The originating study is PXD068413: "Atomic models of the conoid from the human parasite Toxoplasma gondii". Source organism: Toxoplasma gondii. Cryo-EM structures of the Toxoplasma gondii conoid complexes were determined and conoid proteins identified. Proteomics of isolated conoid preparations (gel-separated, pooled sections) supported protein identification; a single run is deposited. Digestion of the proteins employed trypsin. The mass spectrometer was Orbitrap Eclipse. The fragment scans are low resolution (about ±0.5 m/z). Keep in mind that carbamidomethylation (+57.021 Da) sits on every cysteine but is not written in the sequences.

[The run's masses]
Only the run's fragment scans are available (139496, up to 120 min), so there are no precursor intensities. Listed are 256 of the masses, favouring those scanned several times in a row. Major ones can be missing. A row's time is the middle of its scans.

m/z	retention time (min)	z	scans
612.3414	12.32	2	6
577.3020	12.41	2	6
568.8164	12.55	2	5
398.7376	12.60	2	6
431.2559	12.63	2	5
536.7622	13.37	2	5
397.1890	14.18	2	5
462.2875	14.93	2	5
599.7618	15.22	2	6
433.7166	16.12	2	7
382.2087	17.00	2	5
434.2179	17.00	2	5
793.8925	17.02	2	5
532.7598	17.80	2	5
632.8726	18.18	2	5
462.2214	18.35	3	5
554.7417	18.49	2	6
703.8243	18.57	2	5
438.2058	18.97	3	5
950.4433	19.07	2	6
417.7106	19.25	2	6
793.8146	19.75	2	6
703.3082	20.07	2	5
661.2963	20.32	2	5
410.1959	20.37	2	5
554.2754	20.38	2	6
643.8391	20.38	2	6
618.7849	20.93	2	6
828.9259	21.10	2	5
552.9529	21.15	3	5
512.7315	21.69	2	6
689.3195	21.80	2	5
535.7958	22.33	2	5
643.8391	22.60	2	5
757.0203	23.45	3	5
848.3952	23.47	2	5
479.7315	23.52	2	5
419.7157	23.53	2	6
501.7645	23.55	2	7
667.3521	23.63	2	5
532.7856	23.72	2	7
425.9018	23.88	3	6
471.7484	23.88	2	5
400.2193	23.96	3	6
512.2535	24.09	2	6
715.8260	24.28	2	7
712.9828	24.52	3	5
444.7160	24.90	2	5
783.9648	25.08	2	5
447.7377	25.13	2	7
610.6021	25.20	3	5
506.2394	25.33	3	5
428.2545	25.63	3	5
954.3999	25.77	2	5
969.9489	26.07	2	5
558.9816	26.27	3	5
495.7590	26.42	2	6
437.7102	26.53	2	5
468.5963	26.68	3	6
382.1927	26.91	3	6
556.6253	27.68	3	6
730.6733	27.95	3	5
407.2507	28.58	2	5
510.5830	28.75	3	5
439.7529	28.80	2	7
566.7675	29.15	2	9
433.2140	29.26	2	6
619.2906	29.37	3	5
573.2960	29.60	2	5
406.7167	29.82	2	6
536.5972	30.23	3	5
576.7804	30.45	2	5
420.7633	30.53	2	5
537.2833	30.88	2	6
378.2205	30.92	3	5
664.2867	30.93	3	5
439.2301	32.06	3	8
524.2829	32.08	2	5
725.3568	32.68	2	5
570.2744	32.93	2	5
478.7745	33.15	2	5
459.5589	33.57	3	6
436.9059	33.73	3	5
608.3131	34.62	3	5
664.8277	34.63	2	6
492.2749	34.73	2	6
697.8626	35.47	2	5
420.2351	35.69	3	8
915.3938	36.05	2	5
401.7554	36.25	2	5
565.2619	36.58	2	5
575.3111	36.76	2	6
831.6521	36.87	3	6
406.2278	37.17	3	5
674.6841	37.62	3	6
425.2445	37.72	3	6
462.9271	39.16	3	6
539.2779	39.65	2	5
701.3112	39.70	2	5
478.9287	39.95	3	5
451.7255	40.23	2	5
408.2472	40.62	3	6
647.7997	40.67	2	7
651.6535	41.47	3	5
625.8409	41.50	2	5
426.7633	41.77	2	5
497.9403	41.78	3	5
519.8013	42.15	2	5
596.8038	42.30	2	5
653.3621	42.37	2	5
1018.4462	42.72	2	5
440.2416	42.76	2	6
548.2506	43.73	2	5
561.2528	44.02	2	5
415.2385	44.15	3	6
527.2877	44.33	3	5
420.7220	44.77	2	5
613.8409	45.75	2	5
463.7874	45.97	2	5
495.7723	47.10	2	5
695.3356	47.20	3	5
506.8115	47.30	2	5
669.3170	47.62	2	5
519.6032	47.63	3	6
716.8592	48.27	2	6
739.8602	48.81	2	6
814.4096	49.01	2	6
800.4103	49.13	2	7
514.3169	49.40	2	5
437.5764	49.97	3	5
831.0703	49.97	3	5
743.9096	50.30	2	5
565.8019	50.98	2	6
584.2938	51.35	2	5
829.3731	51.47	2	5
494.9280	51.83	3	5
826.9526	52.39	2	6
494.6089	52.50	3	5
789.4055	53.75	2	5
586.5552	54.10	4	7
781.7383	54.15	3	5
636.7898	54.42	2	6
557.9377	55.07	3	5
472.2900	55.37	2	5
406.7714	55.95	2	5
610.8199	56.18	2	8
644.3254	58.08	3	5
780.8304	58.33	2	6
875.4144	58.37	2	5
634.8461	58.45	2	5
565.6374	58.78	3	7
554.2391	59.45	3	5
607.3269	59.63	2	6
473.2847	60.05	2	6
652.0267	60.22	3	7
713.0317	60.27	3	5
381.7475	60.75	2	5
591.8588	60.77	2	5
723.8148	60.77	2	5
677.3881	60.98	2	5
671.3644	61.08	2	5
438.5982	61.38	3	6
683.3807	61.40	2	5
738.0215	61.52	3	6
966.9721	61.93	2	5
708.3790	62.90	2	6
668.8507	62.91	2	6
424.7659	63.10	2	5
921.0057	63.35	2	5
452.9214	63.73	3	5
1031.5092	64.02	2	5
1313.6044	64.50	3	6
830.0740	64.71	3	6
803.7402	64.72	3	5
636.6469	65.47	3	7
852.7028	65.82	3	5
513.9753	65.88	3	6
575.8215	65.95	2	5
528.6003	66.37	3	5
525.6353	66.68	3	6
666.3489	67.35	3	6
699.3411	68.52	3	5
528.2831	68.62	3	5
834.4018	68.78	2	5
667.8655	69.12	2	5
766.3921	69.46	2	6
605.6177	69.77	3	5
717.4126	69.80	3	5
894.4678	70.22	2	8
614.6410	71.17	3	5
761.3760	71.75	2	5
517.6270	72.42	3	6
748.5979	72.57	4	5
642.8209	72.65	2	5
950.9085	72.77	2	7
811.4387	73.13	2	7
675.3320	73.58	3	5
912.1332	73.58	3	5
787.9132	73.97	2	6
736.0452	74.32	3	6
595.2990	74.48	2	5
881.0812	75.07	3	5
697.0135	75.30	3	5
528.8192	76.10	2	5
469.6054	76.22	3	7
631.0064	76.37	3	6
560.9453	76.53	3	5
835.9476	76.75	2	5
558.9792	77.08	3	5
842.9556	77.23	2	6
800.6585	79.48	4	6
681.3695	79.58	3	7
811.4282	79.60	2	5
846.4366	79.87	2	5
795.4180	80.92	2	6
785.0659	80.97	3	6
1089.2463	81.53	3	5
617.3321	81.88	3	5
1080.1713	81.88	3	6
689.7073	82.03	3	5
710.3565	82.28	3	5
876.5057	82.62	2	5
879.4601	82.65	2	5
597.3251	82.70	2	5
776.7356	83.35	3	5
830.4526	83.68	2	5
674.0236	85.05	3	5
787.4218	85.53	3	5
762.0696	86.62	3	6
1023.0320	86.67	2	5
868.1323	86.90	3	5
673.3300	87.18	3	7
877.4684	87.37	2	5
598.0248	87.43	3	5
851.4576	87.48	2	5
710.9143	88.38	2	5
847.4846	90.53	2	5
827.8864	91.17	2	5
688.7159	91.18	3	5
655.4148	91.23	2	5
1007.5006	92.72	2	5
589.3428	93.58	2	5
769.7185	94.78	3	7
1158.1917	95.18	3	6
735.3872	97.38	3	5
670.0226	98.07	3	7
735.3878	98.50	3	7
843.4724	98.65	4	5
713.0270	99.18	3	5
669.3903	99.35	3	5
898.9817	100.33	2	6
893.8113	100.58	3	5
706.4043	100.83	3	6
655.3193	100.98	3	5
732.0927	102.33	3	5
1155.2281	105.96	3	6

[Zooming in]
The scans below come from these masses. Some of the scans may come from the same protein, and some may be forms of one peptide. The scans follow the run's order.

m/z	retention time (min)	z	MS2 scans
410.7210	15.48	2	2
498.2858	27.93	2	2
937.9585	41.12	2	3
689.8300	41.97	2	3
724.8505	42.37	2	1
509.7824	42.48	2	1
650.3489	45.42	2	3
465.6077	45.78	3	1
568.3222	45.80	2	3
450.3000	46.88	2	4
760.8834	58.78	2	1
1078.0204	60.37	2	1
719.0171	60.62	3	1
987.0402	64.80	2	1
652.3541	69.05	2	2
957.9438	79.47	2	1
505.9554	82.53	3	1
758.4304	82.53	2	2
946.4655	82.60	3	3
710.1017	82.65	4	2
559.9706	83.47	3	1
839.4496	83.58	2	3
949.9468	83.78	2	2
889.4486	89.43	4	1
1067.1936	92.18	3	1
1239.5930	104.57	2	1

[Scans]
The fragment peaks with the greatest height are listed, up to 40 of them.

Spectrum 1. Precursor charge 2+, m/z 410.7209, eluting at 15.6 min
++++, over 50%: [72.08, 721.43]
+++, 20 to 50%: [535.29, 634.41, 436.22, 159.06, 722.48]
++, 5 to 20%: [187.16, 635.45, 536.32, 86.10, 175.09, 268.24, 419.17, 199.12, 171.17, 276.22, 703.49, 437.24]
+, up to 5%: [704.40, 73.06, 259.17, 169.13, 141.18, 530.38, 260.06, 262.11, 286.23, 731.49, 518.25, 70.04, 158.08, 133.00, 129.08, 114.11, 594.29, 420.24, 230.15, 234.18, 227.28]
Call: VSVVCTR, very strong, 99%
What each peak is: y6 at 721.43 | y4 at 535.29 | y5 at 634.41 | y3 at 436.22 | a2 at 159.06 | y6 13C at 722.48 | b2 at 187.16 | y5 13C at 635.45 | y4 13C at 536.32 | y1 at 175.09 | b3-H2O at 268.24 | y3-NH3 at 419.17 | y2 at 276.22 | y6-H2O at 703.49 | y3 13C at 437.24 | b2-H2O at 169.13 | b3 at 286.23 | y4-NH3 at 518.25 | y1-NH3 at 158.08 | y3-NH3 13C at 420.24

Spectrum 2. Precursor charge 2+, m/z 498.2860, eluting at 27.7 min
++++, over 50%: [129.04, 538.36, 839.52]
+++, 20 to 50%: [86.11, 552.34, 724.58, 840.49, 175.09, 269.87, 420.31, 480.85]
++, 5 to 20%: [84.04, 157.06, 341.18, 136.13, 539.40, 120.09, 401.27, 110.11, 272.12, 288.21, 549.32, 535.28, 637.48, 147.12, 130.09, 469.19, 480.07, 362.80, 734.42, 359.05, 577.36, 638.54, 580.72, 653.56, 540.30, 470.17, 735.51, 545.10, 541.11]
Call: GVDSVHILR, very strong, 99%
What each peak is: a2 at 129.04 | y4 at 538.36 | y7 at 839.52 | L/I immonium at 86.11 | y6 at 724.58 | y7 13C at 840.49 | y1 at 175.09 | y4(2+) at 269.87 | y7(2+) at 420.31 | b2 at 157.06 | b4-H2O at 341.18 | y4 13C at 539.40 | y3 at 401.27 | H immonium at 110.11 | b3 at 272.12 | y2 at 288.21 | y5 at 637.48 | y6(2+) at 362.80 | b4 at 359.05 | b6-H2O at 577.36

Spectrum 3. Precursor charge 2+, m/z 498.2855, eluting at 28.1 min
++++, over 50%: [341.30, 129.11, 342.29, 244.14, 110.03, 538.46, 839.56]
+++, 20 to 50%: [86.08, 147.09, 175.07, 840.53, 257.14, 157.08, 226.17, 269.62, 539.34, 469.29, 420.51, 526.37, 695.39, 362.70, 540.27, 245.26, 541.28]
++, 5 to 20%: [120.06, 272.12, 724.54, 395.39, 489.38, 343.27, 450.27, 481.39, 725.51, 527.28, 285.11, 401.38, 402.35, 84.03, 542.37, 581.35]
The same precursor as scan 2 and at about the same time. Recurring here: scan 2's y1, y3, y4, y4(2+), y6, y6(2+), y7 and y7(2+).
Call: GVDSVHILR, very strong, 99%
What each peak is: a2 at 129.11 | a3 at 244.14 | H immonium at 110.03 | y4 at 538.46 | y7 at 839.56 | L/I immonium at 86.08 | y1 at 175.07 | y7 13C at 840.53 | b2 at 157.08 | y4(2+) at 269.62 | y4 13C at 539.34 | y7(2+) at 420.51 | y6(2+) at 362.70 | b3 at 272.12 | y6 at 724.54 | precursor-H2O(2+) at 489.38 | y3 at 401.38

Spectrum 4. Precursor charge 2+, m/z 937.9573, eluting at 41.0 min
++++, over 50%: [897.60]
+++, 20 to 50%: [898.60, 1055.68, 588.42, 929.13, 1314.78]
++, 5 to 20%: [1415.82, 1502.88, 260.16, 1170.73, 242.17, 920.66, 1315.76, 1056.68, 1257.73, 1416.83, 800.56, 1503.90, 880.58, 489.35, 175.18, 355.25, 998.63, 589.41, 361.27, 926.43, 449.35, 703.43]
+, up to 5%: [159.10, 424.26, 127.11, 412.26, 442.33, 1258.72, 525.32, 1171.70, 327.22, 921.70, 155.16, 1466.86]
Call: TGTLSTGSDGTPPDVQSVR, very strong, 99%
What each peak is: y8 at 897.60 | y8 13C at 898.60 | y10 at 1055.68 | y5 at 588.42 | precursor-H2O(2+) at 929.13 | y13 at 1314.78 | y14 at 1415.82 | y15 at 1502.88 | b3 at 260.16 | y11 at 1170.73 | b3-H2O at 242.17 | y13 13C at 1315.76 | y10 13C at 1056.68 | y12 at 1257.73 | y14 13C at 1416.83 | y7 at 800.56 | y15 13C at 1503.90 | y8-NH3 at 880.58 | y4 at 489.35 | y1 at 175.18 | b4-H2O at 355.25 | y9 at 998.63 | y5 13C at 589.41 | y3 at 361.27 | y6 at 703.43 | b2 at 159.10 | b5-H2O at 442.33 | y12 13C at 1258.72 | y11 13C at 1171.70

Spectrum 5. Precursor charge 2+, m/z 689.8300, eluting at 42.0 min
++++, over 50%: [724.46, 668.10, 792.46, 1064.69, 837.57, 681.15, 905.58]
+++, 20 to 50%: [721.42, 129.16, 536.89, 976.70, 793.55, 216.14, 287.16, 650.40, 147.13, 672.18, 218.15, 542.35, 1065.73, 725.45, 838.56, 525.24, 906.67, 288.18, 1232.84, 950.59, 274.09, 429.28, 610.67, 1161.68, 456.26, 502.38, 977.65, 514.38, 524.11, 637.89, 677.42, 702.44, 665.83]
Call: ADSEALAACIETK, very strong, 98%
What each peak is: y7 at 792.46 | precursor-H2O(2+) at 681.15 | y8 at 905.58 | y6 at 721.42 | y1-H2O at 129.16 | y9 at 976.70 | y7 13C at 793.55 | y5 at 650.40 | y1 at 147.13 | y8 13C at 906.67 | b3 at 274.09 | b5-H2O at 456.26 | y9 13C at 977.65

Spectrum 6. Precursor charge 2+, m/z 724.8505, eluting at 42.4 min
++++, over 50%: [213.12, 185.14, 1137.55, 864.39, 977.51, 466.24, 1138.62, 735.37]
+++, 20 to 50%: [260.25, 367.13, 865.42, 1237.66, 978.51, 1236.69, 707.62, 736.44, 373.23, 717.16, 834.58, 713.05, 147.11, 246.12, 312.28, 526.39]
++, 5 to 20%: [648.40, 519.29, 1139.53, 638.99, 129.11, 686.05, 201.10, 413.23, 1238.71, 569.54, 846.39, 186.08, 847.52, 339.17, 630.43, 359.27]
Call: VLVCLESEEGGEK, very strong, 99%
What each peak is: b2 at 213.12 | a2 at 185.14 | y10 at 1137.55 | y8 at 864.39 | y9 at 977.51 | y10 13C at 1138.62 | y7 at 735.37 | y8 13C at 865.42 | y9 13C at 978.51 | y11 at 1236.69 | y7 13C at 736.44 | y4-NH3 at 373.23 | y1 at 147.11 | b3 at 312.28 | y6 at 648.40 | y5 at 519.29 | y1-H2O at 129.11 | y10(2+) at 569.54 | y8-H2O at 846.39 | y7-H2O(2+) at 359.27

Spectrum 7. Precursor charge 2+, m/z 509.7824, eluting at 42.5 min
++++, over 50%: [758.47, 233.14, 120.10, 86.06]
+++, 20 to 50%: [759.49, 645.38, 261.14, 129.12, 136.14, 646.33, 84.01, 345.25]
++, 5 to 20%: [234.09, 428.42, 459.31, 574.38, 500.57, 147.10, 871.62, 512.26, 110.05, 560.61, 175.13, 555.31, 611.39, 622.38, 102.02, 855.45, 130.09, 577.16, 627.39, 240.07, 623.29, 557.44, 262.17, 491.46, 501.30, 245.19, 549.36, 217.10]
Call: FLLADNPTK, very strong, 99%
What each peak is: y7 at 758.47 | a2 at 233.14 | L/I immonium at 86.06 | y7 13C at 759.49 | y6 at 645.38 | b2 at 261.14 | y1-H2O at 129.12 | y3 at 345.25 | y4 at 459.31 | y5 at 574.38 | y1 at 147.10 | y8 at 871.62 | b8-NH3 at 855.45 | y6-H2O at 627.39 | y5-NH3 at 557.44

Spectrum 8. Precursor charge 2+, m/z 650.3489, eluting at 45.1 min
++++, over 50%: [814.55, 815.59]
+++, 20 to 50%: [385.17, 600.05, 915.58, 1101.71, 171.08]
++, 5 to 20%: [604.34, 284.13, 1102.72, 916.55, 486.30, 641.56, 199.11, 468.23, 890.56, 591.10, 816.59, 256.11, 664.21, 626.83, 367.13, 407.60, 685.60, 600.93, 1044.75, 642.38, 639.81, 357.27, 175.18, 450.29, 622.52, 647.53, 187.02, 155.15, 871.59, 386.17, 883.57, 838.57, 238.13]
Call: TPGETPLSAASLR, very strong, 99%
What each peak is: y8 at 814.55 | y8 13C at 815.59 | b4 at 385.17 | y12(2+) at 600.05 | y9 at 915.58 | y11 at 1101.71 | a2 at 171.08 | y6 at 604.34 | y11 13C at 1102.72 | y9 13C at 916.55 | b5 at 486.30 | precursor-H2O(2+) at 641.56 | b2 at 199.11 | b5-H2O at 468.23 | b3 at 256.11 | b4-H2O at 367.13 | y10 at 1044.75 | y3-H2O or a4 at 357.27 | y1 at 175.18 | b4 13C at 386.17 | b3-H2O at 238.13

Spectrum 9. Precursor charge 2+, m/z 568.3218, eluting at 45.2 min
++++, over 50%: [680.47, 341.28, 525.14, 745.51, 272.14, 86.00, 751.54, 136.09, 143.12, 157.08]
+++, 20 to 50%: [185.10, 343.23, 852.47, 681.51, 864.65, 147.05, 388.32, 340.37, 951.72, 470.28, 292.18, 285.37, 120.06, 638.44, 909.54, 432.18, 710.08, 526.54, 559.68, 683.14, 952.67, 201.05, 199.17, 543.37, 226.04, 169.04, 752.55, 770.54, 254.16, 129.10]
Call: AAEAIPLEPPK, very strong, 99%
What each peak is: y6 at 680.47 | y3 at 341.28 | b3 at 272.14 | L/I immonium at 86.00 | b2 at 143.12 | b4 at 343.23 | y6 13C at 681.51 | y8 at 864.65 | y1 at 147.05 | y4 at 470.28 | y5(2+) at 292.18 | a7 at 638.44 | precursor-H2O(2+) at 559.68 | b3-H2O at 254.16 | y1-H2O at 129.10

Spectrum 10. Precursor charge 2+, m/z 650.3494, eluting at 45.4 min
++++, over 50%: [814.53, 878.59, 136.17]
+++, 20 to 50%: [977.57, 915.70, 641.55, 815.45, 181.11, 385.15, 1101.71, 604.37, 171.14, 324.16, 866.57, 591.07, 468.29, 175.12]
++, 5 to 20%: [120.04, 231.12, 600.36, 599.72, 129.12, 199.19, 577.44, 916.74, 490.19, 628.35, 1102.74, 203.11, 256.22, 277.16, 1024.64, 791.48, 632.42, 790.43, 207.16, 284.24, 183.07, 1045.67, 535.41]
The same precursor as scan 8 and at about the same time. Shared peaks include that scan's b2, b3, b4, y1, y6, y8, y9 and y11.
Call: TPGETPLSAASLR, very strong, 99%
What each peak is: y8 at 814.53 | y9 at 915.70 | precursor-H2O(2+) at 641.55 | y8 13C at 815.45 | b2-H2O at 181.11 | b4 at 385.15 | y11 at 1101.71 | y6 at 604.37 | a2 at 171.14 | y12-H2O(2+) at 591.07 | b5-H2O at 468.29 | y1 at 175.12 | b2 at 199.19 | y9 13C at 916.74 | y11 13C at 1102.74 | b3 at 256.22

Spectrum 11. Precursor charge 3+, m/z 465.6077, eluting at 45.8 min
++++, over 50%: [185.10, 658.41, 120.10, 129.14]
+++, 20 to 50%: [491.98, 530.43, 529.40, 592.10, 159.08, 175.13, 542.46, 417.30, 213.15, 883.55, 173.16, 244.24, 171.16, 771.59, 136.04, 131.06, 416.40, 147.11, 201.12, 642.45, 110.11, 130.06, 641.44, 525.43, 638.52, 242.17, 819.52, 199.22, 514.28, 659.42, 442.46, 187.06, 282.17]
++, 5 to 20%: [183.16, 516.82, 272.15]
Call: IVVTVGALKGM[Oxidation]YK, very strong, 99%
What each peak is: a2 at 185.10 | y1-H2O at 129.14 | y9(2+) at 491.98 | y11(2+) at 592.10 | y10(2+) at 542.46 | b2 at 213.15 | y8 at 883.55 | Y immonium at 136.04 | y1 at 147.11 | y5 at 642.45 | y12(2+) at 641.44 | y4 at 514.28 | y8(2+) at 442.46

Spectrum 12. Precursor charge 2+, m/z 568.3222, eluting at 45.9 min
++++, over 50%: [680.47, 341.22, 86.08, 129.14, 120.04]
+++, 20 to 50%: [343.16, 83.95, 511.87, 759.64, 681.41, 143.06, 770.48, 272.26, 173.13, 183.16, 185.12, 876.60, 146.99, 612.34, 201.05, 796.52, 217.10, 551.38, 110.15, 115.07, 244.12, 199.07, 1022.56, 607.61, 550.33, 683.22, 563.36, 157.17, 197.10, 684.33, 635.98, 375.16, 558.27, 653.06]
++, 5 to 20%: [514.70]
The same precursor as scan 9. Shared peaks include scan 9's b2, b3, b4, y1, y3 and y6.
Call: AAEAIPLEPPK, very strong, 99%
What each peak is: y6 at 680.47 | y3 at 341.22 | L/I immonium at 86.08 | y1-H2O at 129.14 | b4 at 343.16 | y6 13C at 681.41 | b2 at 143.06 | b3 at 272.26 | y1 at 146.99 | a2 at 115.07 | y2 or a3 at 244.12

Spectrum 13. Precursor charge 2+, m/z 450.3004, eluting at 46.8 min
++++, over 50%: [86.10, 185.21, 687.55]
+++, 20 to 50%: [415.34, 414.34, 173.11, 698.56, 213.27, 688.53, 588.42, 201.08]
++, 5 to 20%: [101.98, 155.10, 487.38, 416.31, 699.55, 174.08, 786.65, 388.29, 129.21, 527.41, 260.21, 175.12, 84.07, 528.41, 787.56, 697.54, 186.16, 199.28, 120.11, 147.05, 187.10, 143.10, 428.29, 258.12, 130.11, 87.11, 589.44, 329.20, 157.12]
Compared with scan 11, this peptide measures about 495.22 Da lighter. The peaks in common include that scan's b2 and y1. Moved by the same mass: that scan's y8 to 388.29 (y4 here).
Call: IVVTVGALK, very strong, 99%
What each peak is: a2 at 185.21 | y7 at 687.55 | b2 at 213.27 | y7 13C at 688.53 | y6 at 588.42 | y5 at 487.38 | y8 at 786.65 | y4 at 388.29 | y1-H2O at 129.21 | y2 at 260.21 | y1 at 147.05 | y6 13C at 589.44

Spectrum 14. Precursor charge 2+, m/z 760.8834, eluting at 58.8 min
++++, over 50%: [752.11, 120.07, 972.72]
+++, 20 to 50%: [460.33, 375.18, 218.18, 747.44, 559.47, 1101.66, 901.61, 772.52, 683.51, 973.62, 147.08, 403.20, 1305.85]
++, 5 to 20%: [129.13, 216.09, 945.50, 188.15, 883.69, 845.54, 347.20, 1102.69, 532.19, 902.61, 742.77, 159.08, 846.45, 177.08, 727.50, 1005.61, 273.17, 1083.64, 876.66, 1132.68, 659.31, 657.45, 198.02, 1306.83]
Call: QSGFEAENVVLEAK, very strong, 99%
What each peak is: precursor-H2O(2+) at 752.11 | F immonium at 120.07 | y9 at 972.72 | y4 at 460.33 | y2 at 218.18 | y5 at 559.47 | y10 at 1101.66 | y8 at 901.61 | y7 at 772.52 | y9 13C at 973.62 | y1 at 147.08 | b4-NH3 at 403.20 | y12 at 1305.85 | y1-H2O at 129.13 | b2 at 216.09 | b9-NH3 at 945.50 | a2 at 188.15 | y3 at 347.20 | y10 13C at 1102.69 | b5-NH3 at 532.19 | y8 13C at 902.61 | b3 at 273.17 | y10-H2O at 1083.64 | b2-H2O at 198.02 | y12 13C at 1306.83

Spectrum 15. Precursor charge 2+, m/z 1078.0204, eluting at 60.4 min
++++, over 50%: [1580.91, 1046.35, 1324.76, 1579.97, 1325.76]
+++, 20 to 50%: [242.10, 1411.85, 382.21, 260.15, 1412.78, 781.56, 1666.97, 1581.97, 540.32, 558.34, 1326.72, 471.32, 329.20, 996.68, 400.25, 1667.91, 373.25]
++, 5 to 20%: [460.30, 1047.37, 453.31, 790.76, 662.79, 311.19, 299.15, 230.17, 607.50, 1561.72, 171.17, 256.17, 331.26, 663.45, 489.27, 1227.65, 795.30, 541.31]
Call: TSAASASPASPACSQSSFSLLK, very strong, 99%
What each peak is: y15 13C at 1580.91 | y12 at 1324.76 | y15 at 1579.97 | y12 13C at 1325.76 | b3-H2O or y2-H2O at 242.10 | y13 at 1411.85 | b3 or y2 at 260.15 | y13 13C at 1412.78 | y7 at 781.56 | y16 at 1666.97 | b7-H2O at 558.34 | b6-H2O at 471.32 | y9 at 996.68 | b5-H2O at 400.25 | y16 13C at 1667.91 | y3 at 373.25 | y4 at 460.30 | y15(2+) at 790.76 | y12(2+) at 662.79 | y5 at 607.50 | y15-H2O at 1561.72 | b2-H2O at 171.17 | b4 at 331.26 | b6 at 489.27 | y11 at 1227.65

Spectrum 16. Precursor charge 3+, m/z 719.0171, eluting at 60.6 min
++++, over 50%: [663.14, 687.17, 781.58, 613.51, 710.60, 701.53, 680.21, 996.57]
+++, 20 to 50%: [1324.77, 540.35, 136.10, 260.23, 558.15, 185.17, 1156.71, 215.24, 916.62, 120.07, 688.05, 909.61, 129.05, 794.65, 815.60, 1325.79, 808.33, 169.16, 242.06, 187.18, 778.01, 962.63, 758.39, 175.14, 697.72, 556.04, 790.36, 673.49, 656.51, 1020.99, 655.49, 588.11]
Same neutral mass as scan 15, in a different charge state and at about the same time. Shared peaks include scan 15's y7, y9, y12, y12(2+) and y15(2+).
Call: TSAASASPASPACSQSSFSLLK, strong, 90%
What each peak is: y12(2+) at 663.14 | y7 at 781.58 | y9 at 996.57 | y12 at 1324.77 | b3 or y2 at 260.23 | y10 at 1156.71 | F immonium at 120.07 | y8 at 909.61 | y12 13C at 1325.79 | y3(2+) at 187.18 | y13-H2O(2+) at 697.72 | y15(2+) at 790.36 | b8 at 673.49 | b8-H2O at 655.49

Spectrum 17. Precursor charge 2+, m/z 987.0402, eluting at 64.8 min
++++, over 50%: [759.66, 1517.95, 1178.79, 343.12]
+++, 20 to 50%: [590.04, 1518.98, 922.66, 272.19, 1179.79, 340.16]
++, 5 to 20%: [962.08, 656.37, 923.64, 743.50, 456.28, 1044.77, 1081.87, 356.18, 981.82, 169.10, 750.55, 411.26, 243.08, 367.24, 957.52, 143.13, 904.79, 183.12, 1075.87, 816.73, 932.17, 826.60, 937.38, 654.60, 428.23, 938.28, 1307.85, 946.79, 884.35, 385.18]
Against scan 12, the neutral mass is about 837.44 Da heavier. Recurring here: that scan's b2, b3 and b4. Shifted by that mass: that scan's y3 to 1178.79 (y11 here), y6 to 1517.95 (y14 here).
Call: AAEAIPLEPPKLSPPGETR, very strong, 99%
What each peak is: y14(2+) at 759.66 | y14 at 1517.95 | y11 at 1178.79 | b4 at 343.12 | y11(2+) at 590.04 | y14 13C at 1518.98 | b3 at 272.19 | y11 13C at 1179.79 | y6 at 656.37 | y7 at 743.50 | b5 at 456.28 | y10 at 1081.87 | y14-H2O(2+) at 750.55 | b2 at 143.13 | y12(2+) at 654.60 | a5 at 428.23 | y12 at 1307.85

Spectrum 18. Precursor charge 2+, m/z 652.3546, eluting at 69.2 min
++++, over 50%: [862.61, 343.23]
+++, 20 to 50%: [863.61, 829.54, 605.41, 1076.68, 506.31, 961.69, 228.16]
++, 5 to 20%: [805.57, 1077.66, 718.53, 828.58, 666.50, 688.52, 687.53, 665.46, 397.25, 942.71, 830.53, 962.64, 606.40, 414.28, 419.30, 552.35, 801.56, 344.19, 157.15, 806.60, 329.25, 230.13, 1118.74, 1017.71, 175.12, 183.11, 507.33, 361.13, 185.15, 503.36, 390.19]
Call: LNDVGSIVSPFR, very strong, 99%
What each peak is: y8 at 862.61 | b3 at 343.23 | y8 13C at 863.61 | y5 at 605.41 | y10 at 1076.68 | y4 at 506.31 | y9 at 961.69 | b2 at 228.16 | y7 at 805.57 | y10 13C at 1077.66 | y6 at 718.53 | y9 13C at 962.64 | y5 13C at 606.40 | a4 at 414.28 | y3 at 419.30 | y1-H2O at 157.15 | y7 13C at 806.60 | y1 at 175.12 | y4 13C at 507.33

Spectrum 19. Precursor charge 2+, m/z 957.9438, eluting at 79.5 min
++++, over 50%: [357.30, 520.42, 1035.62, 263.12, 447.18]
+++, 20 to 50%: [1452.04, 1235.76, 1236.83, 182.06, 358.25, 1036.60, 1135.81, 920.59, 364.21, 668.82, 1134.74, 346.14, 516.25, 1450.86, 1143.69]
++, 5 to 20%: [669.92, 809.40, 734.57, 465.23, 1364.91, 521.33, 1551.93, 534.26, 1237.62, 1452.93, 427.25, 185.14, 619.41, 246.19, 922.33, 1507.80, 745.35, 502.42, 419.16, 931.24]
Call: DM[Oxidation]TTSQTVDWDVYPLK, very strong, 99%
What each peak is: y3 at 357.30 | y4 at 520.42 | y8 at 1035.62 | b2 at 263.12 | b4-H2O at 447.18 | y10 at 1235.76 | y8 13C at 1036.60 | y7 at 920.59 | b3 at 364.21 | y9 at 1134.74 | b3-H2O at 346.14 | y12 at 1450.86 | y6 at 734.57 | b4 at 465.23 | y4 13C at 521.33 | y13 at 1551.93 | b5-H2O at 534.26 | y5 at 619.41 | y4-H2O at 502.42

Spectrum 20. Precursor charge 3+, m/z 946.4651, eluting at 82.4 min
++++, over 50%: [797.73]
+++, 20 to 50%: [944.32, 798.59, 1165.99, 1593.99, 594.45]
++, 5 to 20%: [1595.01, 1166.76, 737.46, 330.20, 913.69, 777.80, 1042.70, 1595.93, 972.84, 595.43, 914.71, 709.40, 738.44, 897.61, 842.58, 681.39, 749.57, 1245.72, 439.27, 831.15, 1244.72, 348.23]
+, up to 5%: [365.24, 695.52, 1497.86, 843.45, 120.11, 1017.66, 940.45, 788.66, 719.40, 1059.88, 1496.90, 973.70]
Call: FSLCPDSSGPPVPPDEIEAFTPPKPR, strong, 90%
What each peak is: y14(2+) at 797.73 | y17(2+) at 944.32 | y22(2+) at 1165.99 | y14 at 1593.99 | y5 at 594.45 | y14 13C at 1595.01 | b3-H2O at 330.20 | y8 at 913.69 | b15(2+) or y22(3+) at 777.80 | y9 at 1042.70 | y18(2+) at 972.84 | y5 13C at 595.43 | y8 13C at 914.71 | y25(3+) at 897.61 | y7 at 842.58 | y23(2+) at 1245.72 | y23(3+) at 831.15 | b12 at 1244.72 | y6 at 695.52 | y13 13C at 1497.86 | y14-H2O(2+) at 788.66 | y20(2+) at 1059.88 | y13 at 1496.90

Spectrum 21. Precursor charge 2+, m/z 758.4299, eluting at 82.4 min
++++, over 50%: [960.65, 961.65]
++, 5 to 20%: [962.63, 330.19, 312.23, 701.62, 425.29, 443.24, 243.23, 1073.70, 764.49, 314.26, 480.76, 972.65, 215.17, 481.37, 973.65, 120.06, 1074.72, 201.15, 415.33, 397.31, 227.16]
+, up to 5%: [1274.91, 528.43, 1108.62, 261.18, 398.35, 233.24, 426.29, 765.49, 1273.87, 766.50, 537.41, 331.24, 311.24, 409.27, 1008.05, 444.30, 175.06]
Call: LESLLPVAQNYLR, very strong, 99%
What each peak is: y8 at 960.65 | y8 13C at 961.65 | b3 at 330.19 | b3-H2O at 312.23 | b4-H2O at 425.29 | b4 at 443.24 | b2 at 243.23 | y9 at 1073.70 | y6 at 764.49 | y8(2+) at 480.76 | a2 at 215.17 | y9 13C at 1074.72 | a4 at 415.33 | a5 at 528.43 | y6 13C at 765.49 | y11 at 1273.87 | y9(2+) at 537.41 | b4 13C at 444.30 | y1 at 175.06

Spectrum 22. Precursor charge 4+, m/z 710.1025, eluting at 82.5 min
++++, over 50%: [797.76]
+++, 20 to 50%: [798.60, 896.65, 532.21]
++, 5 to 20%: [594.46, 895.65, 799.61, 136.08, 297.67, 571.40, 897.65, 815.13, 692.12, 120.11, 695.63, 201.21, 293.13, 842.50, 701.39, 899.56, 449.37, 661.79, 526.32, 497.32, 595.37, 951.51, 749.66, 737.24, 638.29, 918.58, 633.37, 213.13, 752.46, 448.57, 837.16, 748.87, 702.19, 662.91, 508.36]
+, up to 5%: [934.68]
The same neutral mass as scan 20, at another charge and at about the same time. Recurring here: that scan's y5, y6, y7 and y14(2+).
Call: FSLCPDSSGPPVPPDEIEAFTPPKPR, strong, 90%
What each peak is: y14(2+) at 797.76 | y8-NH3 at 896.65 | y14(3+) at 532.21 | y5 at 594.46 | y16(2+) or y8-H2O at 895.65 | y5(2+) at 297.67 | y8-NH3 13C at 897.65 | F immonium at 120.11 | y6 at 695.63 | y7 at 842.50 | y4 at 497.32 | y5 13C at 595.37 | b9 at 951.51 | y13(2+) at 748.87 | b4 at 508.36

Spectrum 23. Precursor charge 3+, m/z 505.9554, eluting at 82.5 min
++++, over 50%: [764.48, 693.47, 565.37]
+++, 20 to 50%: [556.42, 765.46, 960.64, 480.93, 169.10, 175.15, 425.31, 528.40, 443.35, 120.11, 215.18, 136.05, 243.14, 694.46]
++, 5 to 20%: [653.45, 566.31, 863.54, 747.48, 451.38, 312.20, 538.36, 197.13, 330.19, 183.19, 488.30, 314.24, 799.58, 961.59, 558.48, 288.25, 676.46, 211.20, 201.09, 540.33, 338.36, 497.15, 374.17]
The same neutral mass as scan 21, in a different charge state and at about the same time. Shared peaks include that scan's b2, b3, b4, y1, y6, y8 and y8(2+).
Call: LESLLPVAQNYLR, very strong, 99%
What each peak is: y6 at 764.48 | y5 at 693.47 | y4 at 565.37 | b5 at 556.42 | y6 13C at 765.46 | y8 at 960.64 | y8(2+) at 480.93 | y1 at 175.15 | b4-H2O at 425.31 | a5 or y9-H2O(2+) at 528.40 | b4 at 443.35 | a2 at 215.18 | Y immonium at 136.05 | b2 at 243.14 | y5 13C at 694.46 | b6 at 653.45 | y4 13C at 566.31 | y7 at 863.54 | y6-NH3 at 747.48 | y3 at 451.38 | b3-H2O at 312.20 | b5-H2O at 538.36 | b3 at 330.19 | y8 13C at 961.59 | y2 at 288.25 | y5-NH3 at 676.46

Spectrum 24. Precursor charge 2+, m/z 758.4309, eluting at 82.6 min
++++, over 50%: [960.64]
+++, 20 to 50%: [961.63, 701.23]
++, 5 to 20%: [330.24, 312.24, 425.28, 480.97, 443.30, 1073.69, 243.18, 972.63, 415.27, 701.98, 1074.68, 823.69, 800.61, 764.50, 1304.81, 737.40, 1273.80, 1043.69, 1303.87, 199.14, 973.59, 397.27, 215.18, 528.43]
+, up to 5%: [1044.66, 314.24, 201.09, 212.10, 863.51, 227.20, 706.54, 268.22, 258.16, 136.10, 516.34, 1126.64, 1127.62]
Same precursor as scan 21 and at about the same time. Recurring here: that scan's b2, b3, b4, y6, y8, y8(2+), y9 and y11.
Call: LESLLPVAQNYLR, very strong, 99%
What each peak is: y8 at 960.64 | y8 13C at 961.63 | b3 at 330.24 | b3-H2O at 312.24 | b4-H2O at 425.28 | y8(2+) at 480.97 | b4 at 443.30 | y9 at 1073.69 | b2 at 243.18 | a4 at 415.27 | y9 13C at 1074.68 | b8 at 823.69 | y6 at 764.50 | y11 at 1273.80 | a2 at 215.18 | a5 at 528.43 | y7 at 863.51 | Y immonium at 136.10

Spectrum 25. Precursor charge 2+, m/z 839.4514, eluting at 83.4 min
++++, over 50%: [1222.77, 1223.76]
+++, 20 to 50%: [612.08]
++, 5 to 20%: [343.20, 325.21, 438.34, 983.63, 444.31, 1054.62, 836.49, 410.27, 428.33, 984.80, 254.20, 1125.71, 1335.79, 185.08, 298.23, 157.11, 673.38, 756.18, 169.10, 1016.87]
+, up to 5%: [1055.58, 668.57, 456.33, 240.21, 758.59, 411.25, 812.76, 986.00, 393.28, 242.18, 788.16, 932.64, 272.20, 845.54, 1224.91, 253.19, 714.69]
Call: ALGTLPAAFYNDGVLR, very strong, 99%
What each peak is: y11 at 1222.77 | y11 13C at 1223.76 | y11(2+) at 612.08 | b4 at 343.20 | b4-H2O at 325.21 | b5-H2O at 438.34 | y8 at 983.63 | y4 at 444.31 | y9 at 1054.62 | y7 at 836.49 | a5 at 428.33 | y8 13C at 984.80 | y10 at 1125.71 | y12 at 1335.79 | b2 at 185.08 | y6 at 673.38 | y9 13C at 1055.58 | y12(2+) at 668.57 | b5 at 456.33 | b3 at 242.18

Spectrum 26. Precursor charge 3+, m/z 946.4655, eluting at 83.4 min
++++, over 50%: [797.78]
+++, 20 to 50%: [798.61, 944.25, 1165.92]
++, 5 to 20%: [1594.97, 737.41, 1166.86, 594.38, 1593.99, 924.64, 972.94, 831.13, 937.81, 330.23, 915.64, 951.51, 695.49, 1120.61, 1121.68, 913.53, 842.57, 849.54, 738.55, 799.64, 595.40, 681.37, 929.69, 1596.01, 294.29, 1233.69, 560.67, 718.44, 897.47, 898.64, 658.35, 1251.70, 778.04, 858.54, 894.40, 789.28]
Same precursor as scan 20. Shared peaks include scan 20's y8, y14, y14(2+), y17(2+), y18(2+), y22(2+), y23(3+) and y25(3+).
Call: FSLCPDSSGPPVPPDEIEAFTPPKPR, strong, 90%
What each peak is: y14(2+) at 797.78 | y17(2+) at 944.25 | y22(2+) at 1165.92 | y14 13C at 1594.97 | y5 at 594.38 | y14 at 1593.99 | y18(2+) at 972.94 | y23(3+) at 831.13 | b3-H2O at 330.23 | b9 at 951.51 | y6 at 695.49 | y8 at 913.53 | y7 at 842.57 | y5 13C at 595.40 | y25(3+) at 897.47 | b17(2+) at 898.64 | b8 at 894.40

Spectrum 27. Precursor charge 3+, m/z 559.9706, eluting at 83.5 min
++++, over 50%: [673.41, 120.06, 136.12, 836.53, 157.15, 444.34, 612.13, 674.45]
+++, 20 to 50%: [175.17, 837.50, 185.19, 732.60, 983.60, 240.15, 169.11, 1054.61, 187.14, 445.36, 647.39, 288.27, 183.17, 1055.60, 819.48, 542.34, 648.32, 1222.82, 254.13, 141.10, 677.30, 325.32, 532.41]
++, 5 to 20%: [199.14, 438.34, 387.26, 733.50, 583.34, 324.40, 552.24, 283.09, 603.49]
Same neutral mass as scan 25, in a different charge state and at about the same time. The peaks in common include that scan's b2, y4, y6, y7, y8, y9, y11 and y11(2+).
Call: ALGTLPAAFYNDGVLR, very strong, 99%
What each peak is: y6 at 673.41 | F immonium at 120.06 | Y immonium at 136.12 | y7 at 836.53 | a2 or y1-H2O at 157.15 | y4 at 444.34 | y11(2+) at 612.13 | y6 13C at 674.45 | y1 at 175.17 | y7 13C at 837.50 | b2 at 185.19 | y8 at 983.60 | y9 at 1054.61 | y4 13C at 445.36 | y2 at 288.27 | y9 13C at 1055.60 | y7-NH3 at 819.48 | y5-NH3 at 542.34 | y11 at 1222.82 | b4-H2O at 325.32 | b5-H2O at 438.34 | y3 at 387.26

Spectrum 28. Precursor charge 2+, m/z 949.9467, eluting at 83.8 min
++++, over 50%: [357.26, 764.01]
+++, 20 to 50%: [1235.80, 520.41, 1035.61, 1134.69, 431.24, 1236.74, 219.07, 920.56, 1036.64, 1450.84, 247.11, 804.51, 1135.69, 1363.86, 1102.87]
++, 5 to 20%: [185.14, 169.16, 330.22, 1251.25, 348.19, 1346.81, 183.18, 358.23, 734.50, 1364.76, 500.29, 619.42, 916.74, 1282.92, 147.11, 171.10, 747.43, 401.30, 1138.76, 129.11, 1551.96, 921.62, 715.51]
Relative to scan 19, this peptide measures about 15.99 Da lighter. The peaks in common include that scan's y5, y6, y7, y8, y9, y10, y12 and y13. Shifted by that mass: that scan's b2 to 247.11, b3 to 348.19.
Call: DMTTSQTVDWDVYPLK, very strong, 99%
What each peak is: y3 at 357.26 | y10 at 1235.80 | y4 at 520.41 | y8 at 1035.61 | y9 at 1134.69 | b4-H2O at 431.24 | y10 13C at 1236.74 | a2 at 219.07 | y7 at 920.56 | y8 13C at 1036.64 | y12 at 1450.84 | b2 at 247.11 | y9 13C at 1135.69 | y11 at 1363.86 | b3-H2O at 330.22 | b3 at 348.19 | y11-NH3 at 1346.81 | y3 13C at 358.23 | y6 at 734.50 | y11 13C at 1364.76 | y5 at 619.42 | y1 at 147.11 | b7-H2O at 747.43 | y1-H2O at 129.11 | y13 at 1551.96 | y7 13C at 921.62

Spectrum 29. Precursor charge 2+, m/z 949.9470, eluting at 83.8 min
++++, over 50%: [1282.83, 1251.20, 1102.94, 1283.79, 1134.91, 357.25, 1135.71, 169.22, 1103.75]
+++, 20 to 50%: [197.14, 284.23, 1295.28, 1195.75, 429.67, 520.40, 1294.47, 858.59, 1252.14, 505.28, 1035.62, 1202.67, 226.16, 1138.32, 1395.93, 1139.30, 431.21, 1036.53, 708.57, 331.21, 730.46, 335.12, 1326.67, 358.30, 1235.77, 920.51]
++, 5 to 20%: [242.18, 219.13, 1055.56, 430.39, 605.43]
Same precursor as scan 28 and at about the same time. Shared peaks include that scan's y3, y4, y7, y8, y9 and y10.
Call: DMTTSQTVDWDVYPLK, strong, 90%
What each peak is: y9 at 1134.91 | y3 at 357.25 | y4 at 520.40 | y8 at 1035.62 | b4-H2O at 431.21 | y8 13C at 1036.53 | b3-NH3 at 331.21 | y3 13C at 358.30 | y10 at 1235.77 | y7 at 920.51 | y2-H2O at 242.18 | a2 at 219.13

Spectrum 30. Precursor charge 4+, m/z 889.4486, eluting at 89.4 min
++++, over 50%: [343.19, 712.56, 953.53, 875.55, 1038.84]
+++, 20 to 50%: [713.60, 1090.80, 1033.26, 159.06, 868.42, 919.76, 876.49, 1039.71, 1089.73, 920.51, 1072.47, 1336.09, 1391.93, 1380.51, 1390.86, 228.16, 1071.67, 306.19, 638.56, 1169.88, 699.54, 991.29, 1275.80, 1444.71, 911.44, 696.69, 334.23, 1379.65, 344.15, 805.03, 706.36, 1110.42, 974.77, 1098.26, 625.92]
Call: LNDVGSIVSPFRDM[Oxidation]TTSQTVDWDVYPLKLNK, strong, 90%
What each peak is: b3 at 343.19 | y6 at 712.56 | y7 at 875.55 | y27(3+) at 1038.84 | y6 13C at 713.60 | W immonium at 159.06 | y7 13C at 876.49 | y9 at 1089.73 | y22(2+) at 1336.09 | y11 13C at 1391.93 | y11 at 1390.86 | b2 at 228.16 | y28(3+) or y9-H2O at 1071.67 | y10(2+) at 638.56 | b7 at 699.54 | y10 at 1275.80 | y23(2+) at 1379.65

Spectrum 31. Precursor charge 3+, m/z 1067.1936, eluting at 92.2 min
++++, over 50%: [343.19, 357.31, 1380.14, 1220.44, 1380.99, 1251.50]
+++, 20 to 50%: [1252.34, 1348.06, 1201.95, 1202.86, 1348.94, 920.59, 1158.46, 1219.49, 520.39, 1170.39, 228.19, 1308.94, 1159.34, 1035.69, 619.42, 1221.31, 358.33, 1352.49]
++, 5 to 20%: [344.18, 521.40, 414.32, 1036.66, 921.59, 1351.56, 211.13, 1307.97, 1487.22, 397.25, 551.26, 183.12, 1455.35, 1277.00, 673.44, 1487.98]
Against scan 30, the neutral mass is about 355.21 Da lighter. Shared peaks include scan 30's b2 and b3. Shifted by that mass, divided by the ion's charge: scan 30's y6 to 357.31 (y3 here), y7 to 520.39 (y4 here), y10 to 920.59 (y7 here), y11 to 1035.69 (y8 here), y22(2+) to 1158.46 (y19(2+) here).
Call: LNDVGSIVSPFRDM[Oxidation]TTSQTVDWDVYPLK, strong, 90%
What each peak is: b3 at 343.19 | y3 at 357.31 | y24(2+) at 1380.14 | y21(2+) at 1251.50 | y20(2+) at 1201.95 | y7 at 920.59 | y19(2+) at 1158.46 | y4 at 520.39 | b2 at 228.19 | y8 at 1035.69 | y5 at 619.42 | y3 13C at 358.33 | a4 at 414.32 | y8 13C at 1036.66 | y7 13C at 921.59 | y23(2+) at 1351.56 | b2-NH3 at 211.13 | y22(2+) at 1307.97 | y26(2+) at 1487.22

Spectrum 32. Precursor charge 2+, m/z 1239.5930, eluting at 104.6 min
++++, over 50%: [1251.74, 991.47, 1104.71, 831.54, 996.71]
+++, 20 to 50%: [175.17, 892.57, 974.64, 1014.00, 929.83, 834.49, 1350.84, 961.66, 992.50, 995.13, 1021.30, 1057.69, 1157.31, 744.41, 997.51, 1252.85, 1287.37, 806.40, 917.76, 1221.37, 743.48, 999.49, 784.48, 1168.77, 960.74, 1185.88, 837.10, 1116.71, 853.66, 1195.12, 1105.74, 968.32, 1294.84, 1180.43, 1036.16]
Call: LSSSFSSSSEEVFLCPEAVFLR, strong, 90%
What each peak is: y10 at 1251.74 | y8 at 991.47 | y9 at 1104.71 | y7 at 831.54 | y1 at 175.17 | y11 at 1350.84 | y8 13C at 992.50 | y10 13C at 1252.85 | b10 at 999.49 | y9 13C at 1105.74

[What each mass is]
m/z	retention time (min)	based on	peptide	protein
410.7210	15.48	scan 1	VSVVCTR	Uncharacterized protein (A0A125YKM9)
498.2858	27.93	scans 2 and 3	GVDSVHILR	Uncharacterized protein (S8GGK0)
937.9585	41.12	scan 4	TGTLSTGSDGTPPDVQSVR	Uncharacterized protein (A0A125YKM9)
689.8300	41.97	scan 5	ADSEALAACIETK	Uncharacterized protein (S8GGK0)
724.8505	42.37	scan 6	VLVCLESEEGGEK	Uncharacterized protein (S8GGK0)
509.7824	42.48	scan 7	FLLADNPTK	Uncharacterized protein (S8GGK0)
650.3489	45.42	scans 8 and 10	TPGETPLSAASLR	Uncharacterized protein (S8GGK0)
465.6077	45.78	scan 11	IVVTVGALKGM[Oxidation]YK	Uncharacterized protein (A0A125YKM9)
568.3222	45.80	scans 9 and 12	AAEAIPLEPPK	Uncharacterized protein (A0A125YKM9)
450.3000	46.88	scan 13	IVVTVGALK	Uncharacterized protein (A0A125YKM9)
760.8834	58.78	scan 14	QSGFEAENVVLEAK	Uncharacterized protein (A0A125YKM9)
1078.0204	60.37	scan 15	TSAASASPASPACSQSSFSLLK	Uncharacterized protein (S8GGK0)
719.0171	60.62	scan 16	TSAASASPASPACSQSSFSLLK	Uncharacterized protein (S8GGK0)
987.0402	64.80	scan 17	AAEAIPLEPPKLSPPGETR	Uncharacterized protein (A0A125YKM9)
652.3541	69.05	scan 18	LNDVGSIVSPFR	Uncharacterized protein (A0A125YKM9)
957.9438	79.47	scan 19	DM[Oxidation]TTSQTVDWDVYPLK	Uncharacterized protein (A0A125YKM9)
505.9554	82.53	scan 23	LESLLPVAQNYLR	Uncharacterized protein (S8GGK0)
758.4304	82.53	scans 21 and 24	LESLLPVAQNYLR	Uncharacterized protein (S8GGK0)
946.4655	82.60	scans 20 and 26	FSLCPDSSGPPVPPDEIEAFTPPKPR	Uncharacterized protein (A0A125YKM9)
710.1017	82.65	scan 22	FSLCPDSSGPPVPPDEIEAFTPPKPR	Uncharacterized protein (A0A125YKM9)
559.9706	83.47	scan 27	ALGTLPAAFYNDGVLR	Uncharacterized protein (S8GGK0)
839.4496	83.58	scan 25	ALGTLPAAFYNDGVLR	Uncharacterized protein (S8GGK0)
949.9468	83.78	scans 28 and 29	DMTTSQTVDWDVYPLK	Uncharacterized protein (A0A125YKM9)
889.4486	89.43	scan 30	LNDVGSIVSPFRDM[Oxidation]TTSQTVDWDVYPLKLNK	Uncharacterized protein (A0A125YKM9)
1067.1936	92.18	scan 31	LNDVGSIVSPFRDM[Oxidation]TTSQTVDWDVYPLK	Uncharacterized protein (A0A125YKM9)
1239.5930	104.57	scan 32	LSSSFSSSSEEVFLCPEAVFLR	Uncharacterized protein (S8GGK0)

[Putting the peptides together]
- Scans 1, 4, 9, 11, 12, 13, 14, 17, 18, 19, 20, 22, 26, 28, 29, 30 and 31: 12 peptides of Uncharacterized protein (TGME49_238380, A0A125YKM9). These scans cover residues 219-256, 280-292, 358-364 and 381-451 of its 880 residues.
- Scans 2, 3, 5, 6, 7, 8, 10, 15, 16, 21, 23, 24, 25, 27 and 32: 9 peptides of Uncharacterized protein (TGME49_267090, S8GGK0). These scans cover residues 92-113, 135-150, 182-216, 266-274, 299-307, 344-356, 444-456 and 516-528 of its 561 residues.